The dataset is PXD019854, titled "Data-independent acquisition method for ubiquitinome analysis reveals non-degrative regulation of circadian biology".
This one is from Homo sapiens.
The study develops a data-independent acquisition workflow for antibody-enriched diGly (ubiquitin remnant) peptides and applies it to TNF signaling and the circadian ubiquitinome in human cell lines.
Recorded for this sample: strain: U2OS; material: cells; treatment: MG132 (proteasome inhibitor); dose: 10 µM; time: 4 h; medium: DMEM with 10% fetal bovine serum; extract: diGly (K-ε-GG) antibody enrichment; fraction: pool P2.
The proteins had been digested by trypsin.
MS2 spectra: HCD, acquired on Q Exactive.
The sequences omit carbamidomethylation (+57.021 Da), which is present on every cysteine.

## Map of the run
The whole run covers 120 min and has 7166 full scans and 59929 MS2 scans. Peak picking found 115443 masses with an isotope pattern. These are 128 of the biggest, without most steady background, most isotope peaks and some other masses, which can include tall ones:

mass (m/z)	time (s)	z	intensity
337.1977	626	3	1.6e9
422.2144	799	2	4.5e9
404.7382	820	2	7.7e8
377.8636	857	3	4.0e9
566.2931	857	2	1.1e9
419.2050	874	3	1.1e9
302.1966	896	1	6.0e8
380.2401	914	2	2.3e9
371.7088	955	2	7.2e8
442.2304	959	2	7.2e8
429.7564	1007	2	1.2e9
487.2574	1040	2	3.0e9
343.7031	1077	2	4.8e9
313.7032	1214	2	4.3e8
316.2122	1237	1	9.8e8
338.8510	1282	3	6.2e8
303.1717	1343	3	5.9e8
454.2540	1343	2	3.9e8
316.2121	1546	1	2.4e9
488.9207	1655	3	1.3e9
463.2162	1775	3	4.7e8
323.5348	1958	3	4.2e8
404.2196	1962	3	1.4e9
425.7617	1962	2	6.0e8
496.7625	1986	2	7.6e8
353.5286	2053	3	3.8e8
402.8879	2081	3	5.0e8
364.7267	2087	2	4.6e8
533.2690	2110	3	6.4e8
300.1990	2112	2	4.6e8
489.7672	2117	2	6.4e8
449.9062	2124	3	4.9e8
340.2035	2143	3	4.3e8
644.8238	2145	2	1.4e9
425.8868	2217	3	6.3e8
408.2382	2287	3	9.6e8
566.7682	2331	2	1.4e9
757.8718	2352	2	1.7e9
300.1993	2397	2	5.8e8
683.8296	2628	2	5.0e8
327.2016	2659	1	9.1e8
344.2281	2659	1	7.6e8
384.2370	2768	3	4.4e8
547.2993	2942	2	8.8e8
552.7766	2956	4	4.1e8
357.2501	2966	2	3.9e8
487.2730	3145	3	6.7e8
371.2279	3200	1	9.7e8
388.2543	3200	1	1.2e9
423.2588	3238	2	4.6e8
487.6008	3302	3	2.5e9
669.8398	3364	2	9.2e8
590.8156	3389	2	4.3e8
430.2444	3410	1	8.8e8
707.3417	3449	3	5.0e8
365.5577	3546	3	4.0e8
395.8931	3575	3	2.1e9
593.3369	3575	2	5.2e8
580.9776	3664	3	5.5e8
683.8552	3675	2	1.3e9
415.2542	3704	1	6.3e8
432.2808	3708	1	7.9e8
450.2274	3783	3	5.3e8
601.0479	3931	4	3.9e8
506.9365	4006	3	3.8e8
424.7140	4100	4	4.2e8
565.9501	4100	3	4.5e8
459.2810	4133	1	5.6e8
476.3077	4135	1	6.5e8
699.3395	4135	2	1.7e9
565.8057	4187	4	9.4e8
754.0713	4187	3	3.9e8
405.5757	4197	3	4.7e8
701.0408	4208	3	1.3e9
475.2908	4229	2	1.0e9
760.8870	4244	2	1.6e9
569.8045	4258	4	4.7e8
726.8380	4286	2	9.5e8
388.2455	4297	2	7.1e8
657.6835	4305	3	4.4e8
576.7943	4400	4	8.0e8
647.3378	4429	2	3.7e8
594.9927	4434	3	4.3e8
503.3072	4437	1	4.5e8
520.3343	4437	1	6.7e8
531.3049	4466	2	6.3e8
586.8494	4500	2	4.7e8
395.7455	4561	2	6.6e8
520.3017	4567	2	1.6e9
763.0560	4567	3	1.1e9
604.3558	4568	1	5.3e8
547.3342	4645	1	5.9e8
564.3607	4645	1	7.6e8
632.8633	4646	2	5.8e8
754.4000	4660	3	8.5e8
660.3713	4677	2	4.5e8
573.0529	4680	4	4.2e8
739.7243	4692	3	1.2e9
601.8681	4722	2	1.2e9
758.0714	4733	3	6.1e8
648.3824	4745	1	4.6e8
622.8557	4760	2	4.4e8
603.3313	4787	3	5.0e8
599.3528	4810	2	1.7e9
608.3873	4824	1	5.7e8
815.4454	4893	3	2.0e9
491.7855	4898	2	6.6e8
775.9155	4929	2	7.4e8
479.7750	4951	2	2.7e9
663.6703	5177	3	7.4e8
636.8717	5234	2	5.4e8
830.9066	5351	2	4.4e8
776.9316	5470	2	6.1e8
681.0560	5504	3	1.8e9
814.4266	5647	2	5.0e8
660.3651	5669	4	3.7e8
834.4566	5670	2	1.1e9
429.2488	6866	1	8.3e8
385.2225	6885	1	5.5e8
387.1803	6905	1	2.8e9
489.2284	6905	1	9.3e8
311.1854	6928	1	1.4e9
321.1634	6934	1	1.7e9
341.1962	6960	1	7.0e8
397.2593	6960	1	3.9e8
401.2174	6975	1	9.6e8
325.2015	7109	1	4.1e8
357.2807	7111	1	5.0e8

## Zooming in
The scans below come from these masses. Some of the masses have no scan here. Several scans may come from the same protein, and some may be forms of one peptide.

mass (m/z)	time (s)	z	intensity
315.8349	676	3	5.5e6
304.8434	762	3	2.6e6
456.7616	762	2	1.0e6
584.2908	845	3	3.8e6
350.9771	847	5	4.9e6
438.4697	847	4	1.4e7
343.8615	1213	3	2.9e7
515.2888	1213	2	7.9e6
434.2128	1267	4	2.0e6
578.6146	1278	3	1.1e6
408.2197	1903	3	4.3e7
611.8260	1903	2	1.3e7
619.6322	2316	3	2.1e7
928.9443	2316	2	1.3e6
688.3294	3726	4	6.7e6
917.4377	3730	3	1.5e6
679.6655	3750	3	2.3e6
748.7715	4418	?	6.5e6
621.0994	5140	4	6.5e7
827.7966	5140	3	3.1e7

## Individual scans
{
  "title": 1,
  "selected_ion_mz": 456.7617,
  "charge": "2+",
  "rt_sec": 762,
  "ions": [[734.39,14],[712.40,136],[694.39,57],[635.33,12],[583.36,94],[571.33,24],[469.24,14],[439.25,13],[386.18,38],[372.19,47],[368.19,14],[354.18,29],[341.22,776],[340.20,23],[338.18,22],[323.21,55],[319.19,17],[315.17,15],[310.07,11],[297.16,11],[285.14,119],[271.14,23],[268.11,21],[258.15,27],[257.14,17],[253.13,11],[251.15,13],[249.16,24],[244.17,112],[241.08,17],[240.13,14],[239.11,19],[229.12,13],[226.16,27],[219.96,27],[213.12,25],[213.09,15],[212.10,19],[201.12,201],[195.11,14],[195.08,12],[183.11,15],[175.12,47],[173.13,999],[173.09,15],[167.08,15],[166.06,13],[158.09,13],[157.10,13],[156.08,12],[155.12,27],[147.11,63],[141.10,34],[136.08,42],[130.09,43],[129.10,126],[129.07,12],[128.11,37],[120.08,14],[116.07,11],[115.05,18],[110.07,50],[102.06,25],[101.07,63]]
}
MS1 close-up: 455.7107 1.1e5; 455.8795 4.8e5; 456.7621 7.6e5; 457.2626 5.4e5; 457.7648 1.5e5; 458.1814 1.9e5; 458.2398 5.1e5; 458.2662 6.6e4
Interpreted peaks: y1 +K (147.11), y2 +P (244.17), y3 +P (341.22), y4 +K[GG] (583.36), y5 +E (712.40), b2 +TV (201.12), y1-H2O (129.10), y1-NH3 (130.09), y2-H2O (226.16), y3-H2O (323.21), y5-H2O (694.39), b2-H2O (183.11), a2 (173.13), int(PP) (195.11), int(VE) (229.12), int(K[GG]P) (340.20), int(EK[GG]-H2O) (354.18), int(EK[GG]) (372.19), int(EK[GG]P) (469.24), immonium E (102.06)
Proposed sequence: TVEK[GG]PPK
Estimated confidence: firm

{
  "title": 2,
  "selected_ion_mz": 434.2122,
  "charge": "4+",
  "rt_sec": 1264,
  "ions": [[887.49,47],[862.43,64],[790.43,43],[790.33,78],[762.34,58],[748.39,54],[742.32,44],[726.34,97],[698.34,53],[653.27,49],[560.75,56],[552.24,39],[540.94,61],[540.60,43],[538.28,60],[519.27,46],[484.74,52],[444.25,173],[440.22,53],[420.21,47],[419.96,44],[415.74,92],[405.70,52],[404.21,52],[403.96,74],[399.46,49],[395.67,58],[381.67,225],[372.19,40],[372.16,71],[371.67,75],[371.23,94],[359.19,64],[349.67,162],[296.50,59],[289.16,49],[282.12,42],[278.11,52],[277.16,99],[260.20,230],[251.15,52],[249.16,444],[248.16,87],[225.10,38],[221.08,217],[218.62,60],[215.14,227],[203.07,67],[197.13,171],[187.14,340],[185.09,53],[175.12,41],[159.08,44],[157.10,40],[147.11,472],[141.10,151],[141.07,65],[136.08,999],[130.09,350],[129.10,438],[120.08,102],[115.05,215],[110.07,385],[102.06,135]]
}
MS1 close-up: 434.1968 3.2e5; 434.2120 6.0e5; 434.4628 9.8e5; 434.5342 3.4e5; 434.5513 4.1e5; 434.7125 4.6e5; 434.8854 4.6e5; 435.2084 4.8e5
Interpreted peaks: y1 +K (147.11), y2 +I (260.20), b3 +[Gln->pyro-Glu]-QLM[Oxidation] (372.16), b6 +HSG (653.27), b7 +H (790.33), b7^2+ (395.67), b10^2+ +PSE (552.24), y1-H2O (129.10), y1-NH3 (130.09), y3-H2O (371.23), b7-CH4SO (726.34), a2 (197.13), a7 (762.34), int(HSG) (282.12), immonium E (102.06), immonium H (110.07)
Proposed sequence: [Gln->pyro-Glu]-QLM[Oxidation]HSGHPSEK[GG]EIK
Estimated confidence: good

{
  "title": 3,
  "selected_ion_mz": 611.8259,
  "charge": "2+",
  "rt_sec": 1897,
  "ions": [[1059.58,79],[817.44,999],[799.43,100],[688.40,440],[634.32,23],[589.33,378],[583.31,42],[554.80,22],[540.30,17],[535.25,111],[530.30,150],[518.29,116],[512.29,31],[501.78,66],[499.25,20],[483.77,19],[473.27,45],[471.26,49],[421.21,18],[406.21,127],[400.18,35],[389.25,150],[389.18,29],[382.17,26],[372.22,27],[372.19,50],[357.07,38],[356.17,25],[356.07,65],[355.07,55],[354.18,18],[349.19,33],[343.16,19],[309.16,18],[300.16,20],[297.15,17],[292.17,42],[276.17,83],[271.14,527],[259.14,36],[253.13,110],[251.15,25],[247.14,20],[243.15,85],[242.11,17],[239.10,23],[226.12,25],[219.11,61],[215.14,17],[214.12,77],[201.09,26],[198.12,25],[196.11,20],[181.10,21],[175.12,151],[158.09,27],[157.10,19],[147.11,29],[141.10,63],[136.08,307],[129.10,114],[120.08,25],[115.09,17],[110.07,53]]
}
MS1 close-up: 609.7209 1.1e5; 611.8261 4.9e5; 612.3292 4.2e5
Interpreted peaks: y1 +R (175.12), y2 +T (276.17), y3 +L (389.25), y4 +E (518.29), y5 +A (589.33), y6 +V (688.40), y7 +E (817.44), y8 +K[GG] (1059.58), y8^2+ (530.30), b2 +YK[GG] (406.21), b3 +E (535.25), b4 +V (634.32), y1-NH3 (158.09), y2-NH3 (259.14), y3-NH3 (372.22), y7-H2O (799.43), b2-NH3 (389.18), int(AE) (201.09), int(LT) (215.14), int(EVA) (300.16), int(K[GG]E-H2O) (354.18), int(K[GG]E) (372.19), int(K[GG]EV) (471.26), immonium Y (136.08)
Proposed sequence: YK[GG]EVAELTR
Estimated confidence: firm

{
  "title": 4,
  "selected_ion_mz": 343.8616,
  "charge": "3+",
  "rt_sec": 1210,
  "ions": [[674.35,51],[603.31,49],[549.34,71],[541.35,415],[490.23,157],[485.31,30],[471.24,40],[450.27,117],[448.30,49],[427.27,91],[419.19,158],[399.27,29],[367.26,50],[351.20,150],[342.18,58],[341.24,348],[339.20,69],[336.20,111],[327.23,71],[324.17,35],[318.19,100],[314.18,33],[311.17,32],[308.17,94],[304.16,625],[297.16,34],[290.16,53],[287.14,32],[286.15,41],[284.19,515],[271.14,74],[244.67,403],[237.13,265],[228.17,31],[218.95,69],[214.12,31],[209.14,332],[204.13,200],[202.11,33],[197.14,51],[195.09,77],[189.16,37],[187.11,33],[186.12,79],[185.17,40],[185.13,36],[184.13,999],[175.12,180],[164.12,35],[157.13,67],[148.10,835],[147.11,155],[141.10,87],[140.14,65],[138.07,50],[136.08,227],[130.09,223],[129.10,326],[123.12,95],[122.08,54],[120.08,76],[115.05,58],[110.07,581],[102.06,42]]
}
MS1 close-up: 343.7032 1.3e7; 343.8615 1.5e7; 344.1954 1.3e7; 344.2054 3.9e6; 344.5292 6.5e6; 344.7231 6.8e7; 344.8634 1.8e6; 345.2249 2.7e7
Interpreted peaks: y1 +R (175.12), y2 +E (304.16), y3 +D (419.19), y4 +A (490.23), y5 +L (603.31), y6 +A (674.35), b3 +IK[GG]A (427.27), y2-H2O (286.15), y2-NH3 (287.14), b2-NH3 (339.20), a3 (399.27), immonium E (102.06)
Proposed sequence: IK[GG]ALADER
Estimated confidence: firm

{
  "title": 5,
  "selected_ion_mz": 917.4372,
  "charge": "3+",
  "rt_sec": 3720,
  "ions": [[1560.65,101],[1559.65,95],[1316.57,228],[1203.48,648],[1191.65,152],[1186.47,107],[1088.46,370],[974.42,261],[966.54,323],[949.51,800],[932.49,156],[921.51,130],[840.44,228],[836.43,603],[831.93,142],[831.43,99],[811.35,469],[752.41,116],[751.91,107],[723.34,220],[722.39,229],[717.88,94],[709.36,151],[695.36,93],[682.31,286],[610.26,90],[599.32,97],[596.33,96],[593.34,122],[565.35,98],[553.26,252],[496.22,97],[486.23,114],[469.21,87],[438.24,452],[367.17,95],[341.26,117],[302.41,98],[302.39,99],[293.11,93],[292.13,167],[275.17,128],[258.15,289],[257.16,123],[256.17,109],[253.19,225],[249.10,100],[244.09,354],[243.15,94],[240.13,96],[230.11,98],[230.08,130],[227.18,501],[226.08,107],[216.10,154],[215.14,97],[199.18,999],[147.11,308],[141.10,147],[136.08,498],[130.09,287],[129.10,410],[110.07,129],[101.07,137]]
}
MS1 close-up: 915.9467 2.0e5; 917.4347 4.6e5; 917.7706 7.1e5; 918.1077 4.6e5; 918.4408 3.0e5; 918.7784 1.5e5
Interpreted peaks: y1 +K (147.11), y2 +Q (275.17), y3 +Y (438.24), y4 +D (553.26), y5 +E (682.31), y6 +E (811.35), y7 +Y (974.42), y8 +N (1088.46), y9 +D (1203.48), y10 +I (1316.57), y12 +NE (1559.65), b2 +LL (227.18), b5 +TQH (593.34), b6 +E (722.39), b7 +N (836.43), b8 +I (949.51), b9 +K[GG] (1191.65), b9^2+ (596.33), b11^2+ +NE (717.88), b13^2+ +ID (831.93), y1-H2O (129.10), y1-NH3 (130.09), y2-H2O (257.16), y2-NH3 (258.15), y9-NH3 (1186.47), b8-NH3 (932.49), b11-NH3^2+ (709.36), a2 (199.18), a5 (565.35), a8 (921.51), int(LT) (215.14), int(EN-CO) (216.10), int(EN-H2O) (226.08), int(DN) (230.08), int(TQ) (230.11), int(EN) (244.09), int(YQ) (292.13), int(YE) (293.11), int(TQH) (367.17), int(K[GG]NE) (486.23), int(TQHE) (496.22), int(ENIK[GG]) (599.32), immonium Q (101.07), immonium H (110.07), immonium Y (136.08), y12 isotope (1560.65)
Proposed sequence: LLTQHENIK[GG]NEIDNYEEDYQK
Estimated confidence: firm

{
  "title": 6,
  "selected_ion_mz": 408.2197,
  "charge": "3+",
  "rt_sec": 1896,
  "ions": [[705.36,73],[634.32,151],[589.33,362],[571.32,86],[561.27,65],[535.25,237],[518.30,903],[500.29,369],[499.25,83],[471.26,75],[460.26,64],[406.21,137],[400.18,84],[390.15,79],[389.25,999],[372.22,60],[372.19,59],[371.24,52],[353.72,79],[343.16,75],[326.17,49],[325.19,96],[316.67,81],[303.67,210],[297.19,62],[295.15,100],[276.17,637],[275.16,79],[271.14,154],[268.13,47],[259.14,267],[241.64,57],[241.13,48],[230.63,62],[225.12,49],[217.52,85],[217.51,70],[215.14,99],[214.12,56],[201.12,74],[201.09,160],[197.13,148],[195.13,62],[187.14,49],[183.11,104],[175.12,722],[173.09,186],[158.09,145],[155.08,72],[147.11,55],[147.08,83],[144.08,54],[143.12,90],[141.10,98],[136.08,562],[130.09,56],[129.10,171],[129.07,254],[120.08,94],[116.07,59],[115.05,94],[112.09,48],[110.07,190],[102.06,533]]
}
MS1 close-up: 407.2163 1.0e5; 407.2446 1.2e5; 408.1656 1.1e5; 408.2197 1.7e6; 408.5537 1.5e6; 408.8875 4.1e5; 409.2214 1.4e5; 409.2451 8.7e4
Same neutral mass as scan 3, in a different charge state and at about the same time. Recurring here: that scan's b2, b3, b4, y1, y2, y3, y4 and y5.
Interpreted peaks: y1 +R (175.12), y2 +T (276.17), y3 +L (389.25), y3^2+ (195.13), y4 +E (518.30), y5 +A (589.33), b2 +YK[GG] (406.21), b3 +E (535.25), b3^2+ (268.13), b4 +V (634.32), b5 +A (705.36), y1-NH3 (158.09), y2-NH3 (259.14), y3-H2O (371.24), y3-NH3 (372.22), y4-H2O (500.29), y5-H2O (571.32), int(AE-CO) (173.09), int(LT-CO) (187.14), int(LT-H2O) (197.13), int(AE) (201.09), int(LT) (215.14), int(K[GG]E) (372.19), int(K[GG]EV) (471.26), immonium E (102.06), immonium R-NH3 (112.09), immonium Y (136.08)
Proposed sequence: YK[GG]EVAELTR
Estimated confidence: firm

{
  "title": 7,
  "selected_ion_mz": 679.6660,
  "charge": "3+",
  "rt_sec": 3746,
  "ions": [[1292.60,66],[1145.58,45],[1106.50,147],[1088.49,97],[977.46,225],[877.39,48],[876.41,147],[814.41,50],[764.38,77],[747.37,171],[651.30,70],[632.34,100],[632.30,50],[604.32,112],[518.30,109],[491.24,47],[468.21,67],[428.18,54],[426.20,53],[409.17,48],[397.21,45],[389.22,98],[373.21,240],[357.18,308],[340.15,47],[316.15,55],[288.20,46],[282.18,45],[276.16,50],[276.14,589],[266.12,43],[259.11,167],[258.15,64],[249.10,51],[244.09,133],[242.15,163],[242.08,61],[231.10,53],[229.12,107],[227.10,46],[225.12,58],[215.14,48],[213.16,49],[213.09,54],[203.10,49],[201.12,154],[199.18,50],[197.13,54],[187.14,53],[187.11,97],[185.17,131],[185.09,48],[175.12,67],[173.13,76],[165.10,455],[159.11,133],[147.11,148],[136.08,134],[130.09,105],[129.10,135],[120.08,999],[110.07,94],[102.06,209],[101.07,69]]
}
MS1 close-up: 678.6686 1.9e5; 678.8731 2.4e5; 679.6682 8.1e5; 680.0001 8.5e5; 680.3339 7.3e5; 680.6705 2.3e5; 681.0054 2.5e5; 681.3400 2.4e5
Interpreted peaks: y1 +K (147.11), y2 +E (276.16), y3 +K[GG] (518.30), y4 +N (632.34), y5 +D (747.37), y6 +E (876.41), y7 +T (977.46), y8 +E (1106.50), y10 +SV (1292.60), b2 +FQ (276.14), b3 +I (389.22), y1-H2O (129.10), y1-NH3 (130.09), y2-H2O (258.15), y8-H2O (1088.49), b2-NH3 (259.11), b7-H2O (814.41), int(SV-CO) (159.11), int(IS-CO) (173.13), int(SV) (187.11), int(IS) (201.12), int(ET-CO) (203.10), int(ET-H2O) (213.09), int(DI) (229.12), int(ET) (231.10), int(QI) (242.15), int(QD) (244.09), int(DIS) (316.15), int(IQD) (357.18), immonium Q (101.07), immonium E (102.06), immonium F (120.08)
Proposed sequence: FQIQDISVETEDNK[GG]EK
Estimated confidence: firm

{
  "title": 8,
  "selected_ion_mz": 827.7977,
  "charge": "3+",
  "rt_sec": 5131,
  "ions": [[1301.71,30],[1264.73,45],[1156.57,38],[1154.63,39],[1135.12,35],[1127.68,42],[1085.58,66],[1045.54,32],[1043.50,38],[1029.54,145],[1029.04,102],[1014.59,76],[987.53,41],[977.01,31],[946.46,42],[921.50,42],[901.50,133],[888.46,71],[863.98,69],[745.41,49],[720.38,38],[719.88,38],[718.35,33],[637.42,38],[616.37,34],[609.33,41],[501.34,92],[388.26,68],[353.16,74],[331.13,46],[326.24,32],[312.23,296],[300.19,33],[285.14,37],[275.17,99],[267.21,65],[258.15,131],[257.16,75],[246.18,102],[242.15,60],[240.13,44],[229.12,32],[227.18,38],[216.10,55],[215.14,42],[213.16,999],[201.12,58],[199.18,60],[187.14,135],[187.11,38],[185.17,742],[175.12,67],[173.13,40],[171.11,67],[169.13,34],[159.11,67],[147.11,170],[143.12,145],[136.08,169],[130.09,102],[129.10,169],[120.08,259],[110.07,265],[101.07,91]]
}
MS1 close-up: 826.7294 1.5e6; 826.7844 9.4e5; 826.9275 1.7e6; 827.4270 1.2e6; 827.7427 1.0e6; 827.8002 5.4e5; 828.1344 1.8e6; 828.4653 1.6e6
Interpreted peaks: y1 +K (147.11), y2 +Q (275.17), y3 +L (388.26), y4 +L (501.34), y5 +D (616.37), y6 +E (745.41), y8 +GV (901.50), y9 +L (1014.59), y10 +L (1127.68), y11 +H (1264.73), y14^2+ +YGK[GG] (863.98), y15^2+ +D (921.50), y17^2+ +SQ (1029.04), y18^2+ +L (1085.58), y19^2+ +V (1135.12), b2 +VL (213.16), b3 +V (312.23), b10^2+ (609.33), y1-H2O (129.10), y1-NH3 (130.09), y2-H2O (257.16), y2-NH3 (258.15), y16-NH3^2+ (977.01), a2 (185.17), int(LG-CO) (143.12), int(LG) (171.11), int(LS-CO) (173.13), int(LL-CO) (199.18), int(LS) (201.12), int(SQ) (216.10), int(LL) (227.18), int(VE) (229.12), int(LQ) (242.15), int(VLS) (300.19), int(LVL) (326.24), int(SQD) (331.13), immonium Q (101.07), immonium H (110.07), immonium Y (136.08), y17^2+ isotope (1029.54)
Proposed sequence: VLVLSQDYGK[GG]HLLGVEDLLQK
Estimated confidence: firm

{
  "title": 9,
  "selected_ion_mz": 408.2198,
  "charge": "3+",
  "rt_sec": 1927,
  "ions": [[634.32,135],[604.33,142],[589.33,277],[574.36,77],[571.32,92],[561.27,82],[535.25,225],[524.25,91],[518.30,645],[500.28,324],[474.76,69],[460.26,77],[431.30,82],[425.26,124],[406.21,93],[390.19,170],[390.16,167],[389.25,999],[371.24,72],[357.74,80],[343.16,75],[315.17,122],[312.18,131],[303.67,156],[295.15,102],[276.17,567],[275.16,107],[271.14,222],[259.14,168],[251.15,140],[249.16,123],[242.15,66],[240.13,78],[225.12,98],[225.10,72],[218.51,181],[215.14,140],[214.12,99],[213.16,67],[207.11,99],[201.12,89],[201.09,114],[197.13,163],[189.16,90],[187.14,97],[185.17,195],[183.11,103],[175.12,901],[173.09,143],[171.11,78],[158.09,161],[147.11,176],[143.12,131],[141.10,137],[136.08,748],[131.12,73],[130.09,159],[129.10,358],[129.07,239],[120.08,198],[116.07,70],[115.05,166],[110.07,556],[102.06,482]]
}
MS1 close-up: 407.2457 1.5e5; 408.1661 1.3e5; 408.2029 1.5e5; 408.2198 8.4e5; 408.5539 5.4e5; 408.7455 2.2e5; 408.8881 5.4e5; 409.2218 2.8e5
Same precursor as scan 6. The peaks in common include scan 6's b2, b3, b4, y1, y2, y3, y4 and y5.
Interpreted peaks: y1 +R (175.12), y2 +T (276.17), y3 +L (389.25), y4 +E (518.30), y5 +A (589.33), b2 +YK[GG] (406.21), b3 +E (535.25), b4 +V (634.32), y1-NH3 (158.09), y2-NH3 (259.14), y3-H2O (371.24), y4-H2O (500.28), y5-H2O (571.32), int(VA-CO) (143.12), int(VA) (171.11), int(AE-CO) (173.09), int(LT-CO) (187.14), int(LT-H2O) (197.13), int(AE) (201.09), int(LT) (215.14), immonium E (102.06), immonium Y (136.08)
Proposed sequence: YK[GG]EVAELTR
Estimated confidence: firm

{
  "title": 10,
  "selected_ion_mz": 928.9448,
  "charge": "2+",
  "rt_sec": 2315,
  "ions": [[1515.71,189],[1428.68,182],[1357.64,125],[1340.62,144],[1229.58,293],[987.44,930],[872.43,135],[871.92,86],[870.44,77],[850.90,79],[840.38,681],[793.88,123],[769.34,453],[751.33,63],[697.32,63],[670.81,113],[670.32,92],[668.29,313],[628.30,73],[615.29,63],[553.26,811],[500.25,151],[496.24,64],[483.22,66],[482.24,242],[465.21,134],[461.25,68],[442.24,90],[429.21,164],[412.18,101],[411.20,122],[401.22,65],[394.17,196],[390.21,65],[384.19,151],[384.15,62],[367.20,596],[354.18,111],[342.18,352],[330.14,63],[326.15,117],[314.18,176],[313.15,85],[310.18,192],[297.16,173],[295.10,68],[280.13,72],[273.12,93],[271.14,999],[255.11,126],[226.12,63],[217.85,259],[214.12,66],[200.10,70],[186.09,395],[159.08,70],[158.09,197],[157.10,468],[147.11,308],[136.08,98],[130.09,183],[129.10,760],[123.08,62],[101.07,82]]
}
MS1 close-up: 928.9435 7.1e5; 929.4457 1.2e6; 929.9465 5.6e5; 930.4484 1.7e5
Interpreted peaks: y1 +K (147.11), y2 +Y (310.18), y3 +G (367.20), y4 +E (496.24), y5 +G (553.26), y6 +D (668.29), y7 +T (769.34), y8 +A (840.38), y9 +F (987.44), y10 +K[GG] (1229.58), y10^2+ (615.29), y11 +Q (1357.64), y12 +A (1428.68), y13 +S (1515.71), y14^2+ +A (793.88), y15^2+ +N (850.90), b2 +GV (157.10), b3 +N (271.14), b4 +A (342.18), b5 +S (429.21), b6 +A (500.25), b7 +Q (628.30), b8 +K[GG] (870.44), y1-NH3 (130.09), y7-H2O (751.33), y11-NH3 (1340.62), y11-H2O^2+ (670.32), y11-NH3^2+ (670.81), b5-H2O (411.20), b5-NH3 (412.18), b6-H2O (482.24), b6-NH3 (483.22), a2 (129.10), a4 (314.18), a5 (401.22), int(NA-CO) (158.09), int(AS) (159.08), int(NA) (186.09), int(AQ) (200.10), int(VN) (214.12), int(NAS-H2O) (255.11), int(NAS) (273.12), int(K[GG]F) (390.21), int(AQK[GG]) (442.24), int(K[GG]FA) (461.25), immonium Q (101.07), immonium Y (136.08)
Proposed sequence: GVNASAQK[GG]FATDGEGYK
Estimated confidence: firm

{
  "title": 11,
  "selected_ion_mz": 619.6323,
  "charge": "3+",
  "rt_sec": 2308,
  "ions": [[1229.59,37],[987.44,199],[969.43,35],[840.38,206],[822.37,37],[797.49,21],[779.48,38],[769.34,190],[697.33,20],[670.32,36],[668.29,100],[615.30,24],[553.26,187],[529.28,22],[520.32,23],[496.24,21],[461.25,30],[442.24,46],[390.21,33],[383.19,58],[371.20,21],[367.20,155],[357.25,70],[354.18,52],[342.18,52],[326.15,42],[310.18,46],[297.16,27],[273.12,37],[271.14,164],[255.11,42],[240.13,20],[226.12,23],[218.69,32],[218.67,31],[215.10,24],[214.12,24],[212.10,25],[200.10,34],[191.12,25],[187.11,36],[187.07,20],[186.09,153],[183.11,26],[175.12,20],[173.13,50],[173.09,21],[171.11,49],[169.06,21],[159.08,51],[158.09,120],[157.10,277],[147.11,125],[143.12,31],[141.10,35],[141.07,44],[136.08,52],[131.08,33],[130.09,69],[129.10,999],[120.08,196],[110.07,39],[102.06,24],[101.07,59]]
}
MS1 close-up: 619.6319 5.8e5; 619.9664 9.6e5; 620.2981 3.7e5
Same neutral mass as scan 10, in a different charge state and at about the same time. Recurring here: that scan's y4, y5, y6, y7, y8, y9, y10 and y10^2+.
Interpreted peaks: y1 +K (147.11), y2 +Y (310.18), y3 +G (367.20), y4 +E (496.24), y5 +G (553.26), y6 +D (668.29), y7 +T (769.34), y8 +A (840.38), y9 +F (987.44), y10 +K[GG] (1229.59), y10^2+ (615.30), b2 +GV (157.10), b3 +N (271.14), b4 +A (342.18), y1-NH3 (130.09), y8-H2O (822.37), y9-H2O (969.43), y11-H2O^2+ (670.32), a2 (129.10), int(AS-CO) (131.08), int(AS-H2O) (141.07), int(NA-CO) (158.09), int(AS) (159.08), int(GE-H2O) (169.06), int(AT) (173.09), int(NA) (186.09), int(GE) (187.07), int(AQ) (200.10), int(VN) (214.12), int(NAS-H2O) (255.11), int(NAS) (273.12), int(QK[GG]) (371.20), int(K[GG]F) (390.21), int(AQK[GG]) (442.24), int(K[GG]FA) (461.25), int(SAQK[GG]) (529.28), immonium Q (101.07), immonium E (102.06), immonium F (120.08), immonium Y (136.08)
Proposed sequence: GVNASAQK[GG]FATDGEGYK
Estimated confidence: firm

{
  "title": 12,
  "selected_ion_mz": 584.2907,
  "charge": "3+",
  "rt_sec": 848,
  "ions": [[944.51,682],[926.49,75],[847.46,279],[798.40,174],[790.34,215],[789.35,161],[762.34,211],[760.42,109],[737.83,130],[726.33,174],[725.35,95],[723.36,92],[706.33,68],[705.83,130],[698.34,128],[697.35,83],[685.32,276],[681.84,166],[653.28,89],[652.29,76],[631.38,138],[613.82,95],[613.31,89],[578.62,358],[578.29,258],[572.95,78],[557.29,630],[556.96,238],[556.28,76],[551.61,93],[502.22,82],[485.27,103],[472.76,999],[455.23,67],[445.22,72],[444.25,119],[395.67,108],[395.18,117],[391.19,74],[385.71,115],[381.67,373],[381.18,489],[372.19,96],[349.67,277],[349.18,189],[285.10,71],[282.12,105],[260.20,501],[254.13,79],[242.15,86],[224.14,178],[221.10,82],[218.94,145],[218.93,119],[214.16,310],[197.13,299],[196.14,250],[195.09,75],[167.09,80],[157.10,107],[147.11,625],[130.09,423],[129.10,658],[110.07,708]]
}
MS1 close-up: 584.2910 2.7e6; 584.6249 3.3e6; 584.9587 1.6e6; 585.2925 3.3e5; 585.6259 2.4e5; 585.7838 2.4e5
Interpreted peaks: y1 +K (147.11), y2 +I (260.20), y4 +K[GG]E (631.38), y5 +E (760.42), y6 +S (847.46), y7 +P (944.51), y7^2+ (472.76), y10^2+ +SGH (613.31), y11^2+ +H (681.84), b2 +QL (242.15), y1-H2O (129.10), y1-NH3 (130.09), y7-H2O (926.49), b2-H2O (224.14), b6-H2O (652.29), b6-NH3 (653.28), b7-H2O (789.35), b7-NH3 (790.34), b7-H2O^2+ (395.18), b7-NH3^2+ (395.67), b12-NH3^2+ (737.83), a2 (214.16), precursor-H2O^3+ (578.29), precursor-NH3^3+ (578.62), int(GH-CO) (167.09), int(GH) (195.09), int(HSG) (282.12), int(M[Oxidation]H) (285.10), int(K[GG]EI) (485.27), int(PSEK[GG]) (556.28), int(PSEK[GG]E) (685.32), int(PSEK[GG]EI) (798.40), immonium H (110.07), y10^2+ isotope (613.82)
Proposed sequence: QLM[Oxidation]HSGHPSEK[GG]EIK
Estimated confidence: firm

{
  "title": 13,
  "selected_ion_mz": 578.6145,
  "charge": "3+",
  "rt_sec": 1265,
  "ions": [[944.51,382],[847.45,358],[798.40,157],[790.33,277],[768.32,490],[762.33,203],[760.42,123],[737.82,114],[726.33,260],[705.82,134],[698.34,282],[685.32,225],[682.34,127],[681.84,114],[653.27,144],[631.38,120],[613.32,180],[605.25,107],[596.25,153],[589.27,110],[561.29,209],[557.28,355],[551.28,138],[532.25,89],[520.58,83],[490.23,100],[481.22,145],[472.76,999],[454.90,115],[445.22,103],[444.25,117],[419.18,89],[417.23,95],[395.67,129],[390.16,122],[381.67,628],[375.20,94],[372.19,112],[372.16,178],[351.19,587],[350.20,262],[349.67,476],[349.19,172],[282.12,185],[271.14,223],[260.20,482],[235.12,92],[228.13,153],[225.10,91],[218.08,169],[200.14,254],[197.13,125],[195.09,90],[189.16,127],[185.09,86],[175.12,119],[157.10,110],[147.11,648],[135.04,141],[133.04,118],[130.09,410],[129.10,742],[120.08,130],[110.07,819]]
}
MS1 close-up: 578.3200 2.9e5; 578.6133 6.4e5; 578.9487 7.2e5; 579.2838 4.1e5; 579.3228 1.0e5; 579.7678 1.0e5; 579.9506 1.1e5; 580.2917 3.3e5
Same neutral mass as scan 2, in a different charge state and at about the same time. The peaks in common include scan 2's b3, b6, b7, b7^2+, y1 and y2.
Interpreted peaks: y1 +K (147.11), y2 +I (260.20), y4 +K[GG]E (631.38), y5 +E (760.42), y6 +S (847.45), y7 +P (944.51), y7^2+ (472.76), y10^2+ +SGH (613.32), y11^2+ +H (681.84), y11^3+ (454.90), b3 +[Gln->pyro-Glu]-QLM[Oxidation] (372.16), b5 +HS (596.25), b6 +G (653.27), b7 +H (790.33), b7^2+ (395.67), b12^2+ (737.82), y1-H2O (129.10), y1-NH3 (130.09), b4-CH4SO (445.22), b5-CH4SO (532.25), b6-CH4SO (589.27), b7-CH4SO (726.33), a2 (197.13), a7 (762.33), precursor-CH4SO^3+ (557.28), int(PS-CO) (157.10), int(PS) (185.09), int(GH) (195.09), int(HS) (225.10), int(HP) (235.12), int(HSG) (282.12), int(EK[GG]) (372.19), int(HSGH) (419.18), int(PSEK[GG]E) (685.32), int(PSEK[GG]EI) (798.40), immonium H (110.07), y11^2+ isotope (682.34)
Proposed sequence: [Gln->pyro-Glu]-QLM[Oxidation]HSGHPSEK[GG]EIK
Estimated confidence: firm

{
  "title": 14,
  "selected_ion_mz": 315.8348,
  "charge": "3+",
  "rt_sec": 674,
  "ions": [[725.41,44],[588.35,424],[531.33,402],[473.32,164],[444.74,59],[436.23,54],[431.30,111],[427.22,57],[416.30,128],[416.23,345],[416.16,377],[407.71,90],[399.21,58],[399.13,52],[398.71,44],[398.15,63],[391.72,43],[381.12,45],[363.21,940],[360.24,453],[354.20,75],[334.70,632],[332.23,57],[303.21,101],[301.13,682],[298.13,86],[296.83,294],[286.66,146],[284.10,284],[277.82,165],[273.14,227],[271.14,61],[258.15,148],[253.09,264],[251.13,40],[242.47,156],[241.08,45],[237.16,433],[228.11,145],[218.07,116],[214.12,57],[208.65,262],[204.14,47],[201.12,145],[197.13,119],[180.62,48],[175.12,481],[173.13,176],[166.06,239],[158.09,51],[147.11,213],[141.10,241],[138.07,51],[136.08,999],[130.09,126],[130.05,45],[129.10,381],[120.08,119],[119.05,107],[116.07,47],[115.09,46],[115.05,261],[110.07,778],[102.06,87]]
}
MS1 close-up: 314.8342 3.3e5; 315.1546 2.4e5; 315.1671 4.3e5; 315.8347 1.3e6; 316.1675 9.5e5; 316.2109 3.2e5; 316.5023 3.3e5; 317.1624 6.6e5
Interpreted peaks: y1 +R (175.12), y2 +K (303.21), y3 +I (416.30), y3^2+ (208.65), y4 +D (531.33), y5^2+ +H (334.70), y6^2+ +Y (416.23), y6^3+ (277.82), y1-NH3 (158.09), y6-NH3^2+ (407.71), b3-NH3 (398.15), int(YHD) (416.16), immonium H (110.07), immonium Y (136.08)
Proposed sequence: NYHDIKR
Estimated confidence: firm

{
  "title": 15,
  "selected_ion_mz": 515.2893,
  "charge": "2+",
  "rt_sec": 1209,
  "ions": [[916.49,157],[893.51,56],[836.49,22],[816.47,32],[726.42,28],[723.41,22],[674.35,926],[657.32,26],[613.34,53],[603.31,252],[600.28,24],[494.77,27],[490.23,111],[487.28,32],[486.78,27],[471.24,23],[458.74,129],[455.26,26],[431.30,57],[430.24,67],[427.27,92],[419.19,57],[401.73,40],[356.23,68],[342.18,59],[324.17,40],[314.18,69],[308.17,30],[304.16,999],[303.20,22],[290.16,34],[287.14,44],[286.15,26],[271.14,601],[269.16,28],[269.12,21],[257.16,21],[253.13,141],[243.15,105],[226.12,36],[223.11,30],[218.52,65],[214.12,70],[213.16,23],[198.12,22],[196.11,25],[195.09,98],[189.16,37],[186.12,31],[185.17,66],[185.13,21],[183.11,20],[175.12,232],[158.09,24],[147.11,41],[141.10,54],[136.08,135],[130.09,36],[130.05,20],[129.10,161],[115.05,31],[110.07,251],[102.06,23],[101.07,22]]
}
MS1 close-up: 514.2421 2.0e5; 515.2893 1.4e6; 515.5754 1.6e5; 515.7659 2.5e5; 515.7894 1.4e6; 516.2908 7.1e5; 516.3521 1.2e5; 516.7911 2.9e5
Same neutral mass as scan 4, at another charge and at about the same time. Shared peaks include scan 4's b3, y1, y2, y3, y4, y5 and y6.
Interpreted peaks: y1 +R (175.12), y2 +E (304.16), y3 +D (419.19), y4 +A (490.23), y5 +L (603.31), y6 +A (674.35), y7 +K[GG] (916.49), y7^2+ (458.74), b2 +IK[GG] (356.23), b3 +A (427.27), b6 +LAD (726.42), y1-NH3 (158.09), y2-H2O (286.15), y2-NH3 (287.14), y6-NH3 (657.32), int(AL) (185.13), int(K[GG]A) (314.18), immonium E (102.06)
Proposed sequence: IK[GG]ALADER
Estimated confidence: firm

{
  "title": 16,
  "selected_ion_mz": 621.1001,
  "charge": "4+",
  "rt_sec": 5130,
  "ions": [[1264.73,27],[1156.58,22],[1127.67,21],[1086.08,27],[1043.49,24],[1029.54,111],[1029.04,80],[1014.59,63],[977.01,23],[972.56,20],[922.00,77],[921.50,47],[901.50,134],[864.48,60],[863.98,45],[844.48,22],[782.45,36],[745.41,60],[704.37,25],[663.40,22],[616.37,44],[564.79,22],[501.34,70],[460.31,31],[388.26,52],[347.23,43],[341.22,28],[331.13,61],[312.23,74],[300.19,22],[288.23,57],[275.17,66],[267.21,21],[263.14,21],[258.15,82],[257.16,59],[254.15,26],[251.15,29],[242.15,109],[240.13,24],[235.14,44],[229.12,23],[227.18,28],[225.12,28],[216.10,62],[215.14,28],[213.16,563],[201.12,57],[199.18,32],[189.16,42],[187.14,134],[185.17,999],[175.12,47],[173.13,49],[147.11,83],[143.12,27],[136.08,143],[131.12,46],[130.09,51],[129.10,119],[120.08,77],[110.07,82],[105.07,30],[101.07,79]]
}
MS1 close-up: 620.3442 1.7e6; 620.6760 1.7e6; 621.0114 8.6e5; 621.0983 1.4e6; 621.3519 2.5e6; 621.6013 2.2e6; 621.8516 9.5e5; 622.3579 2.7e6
Same neutral mass as scan 8, in a different charge state and at about the same time. The peaks in common include that scan's y6, y8, y9, y10, y11, y14^2+, y15^2+ and y17^2+.
Interpreted peaks: y1 +K (147.11), y2 +Q (275.17), y3 +L (388.26), y4 +L (501.34), y5 +D (616.37), y6 +E (745.41), y7 +V (844.48), y8 +G (901.50), y9 +L (1014.59), y10 +L (1127.67), y11 +H (1264.73), y13^2+ +GK[GG] (782.45), y14^2+ +Y (863.98), y15^2+ +D (921.50), y17^2+ +SQ (1029.04), b2 +VL (213.16), b3 +V (312.23), y1-H2O (129.10), y1-NH3 (130.09), y2-H2O (257.16), y2-NH3 (258.15), y16-NH3^2+ (977.01), a2 (185.17), int(LS-CO) (173.13), int(LL-CO) (199.18), int(LS) (201.12), int(SQ) (216.10), int(LL) (227.18), int(VE) (229.12), int(LQ) (242.15), int(HL) (251.15), int(VLS) (300.19), int(SQD) (331.13), immonium Q (101.07), immonium H (110.07), immonium Y (136.08), y14^2+ isotope (864.48), y15^2+ isotope (922.00), y17^2+ isotope (1029.54)
Proposed sequence: VLVLSQDYGK[GG]HLLGVEDLLQK
Estimated confidence: firm

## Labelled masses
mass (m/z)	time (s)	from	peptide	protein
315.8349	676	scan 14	NYHDIKR	SPTBN1
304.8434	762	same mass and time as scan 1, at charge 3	TVEK[GG]PPK	SPTBN1 (or a close relative)
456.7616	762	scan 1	TVEK[GG]PPK	SPTBN1 (or a close relative)
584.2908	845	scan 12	QLM[Oxidation]HSGHPSEK[GG]EIK	SPTBN1
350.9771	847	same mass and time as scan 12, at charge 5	QLM[Oxidation]HSGHPSEK[GG]EIK	SPTBN1
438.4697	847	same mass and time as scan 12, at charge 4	QLM[Oxidation]HSGHPSEK[GG]EIK	SPTBN1
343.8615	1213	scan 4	IK[GG]ALADER	SPTBN1 (or a close relative)
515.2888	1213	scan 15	IK[GG]ALADER	SPTBN1 (or a close relative)
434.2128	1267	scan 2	[Gln->pyro-Glu]-QLM[Oxidation]HSGHPSEK[GG]EIK	SPTBN1
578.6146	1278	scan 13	[Gln->pyro-Glu]-QLM[Oxidation]HSGHPSEK[GG]EIK	SPTBN1
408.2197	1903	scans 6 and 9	YK[GG]EVAELTR	SPTBN1
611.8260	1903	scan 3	YK[GG]EVAELTR	SPTBN1
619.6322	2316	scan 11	GVNASAQK[GG]FATDGEGYK	SPTBN1
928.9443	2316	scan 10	GVNASAQK[GG]FATDGEGYK	SPTBN1
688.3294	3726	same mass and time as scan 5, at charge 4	LLTQHENIK[GG]NEIDNYEEDYQK	SPTBN1
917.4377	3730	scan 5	LLTQHENIK[GG]NEIDNYEEDYQK	SPTBN1
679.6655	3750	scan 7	FQIQDISVETEDNK[GG]EK	SPTBN1 (or a close relative)
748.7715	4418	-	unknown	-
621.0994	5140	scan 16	VLVLSQDYGK[GG]HLLGVEDLLQK	SPTBN1
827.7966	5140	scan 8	VLVLSQDYGK[GG]HLLGVEDLLQK	SPTBN1

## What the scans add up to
- Scans 1, 2, 3, 4, 5, 6, 7, 8, 9, 10, 11, 12, 13, 14, 15 and 16: 9 peptides of Spectrin beta chain, non-erythrocytic 1 (SPTBN1, Q01082). These scans cover residues 45-52, 157-172, 349-355, 492-498, 549-569, 586-602, 831-839, 914-927 and 1100-1120 of its 2364 residues. 3 of the peptides could also come from a close relative.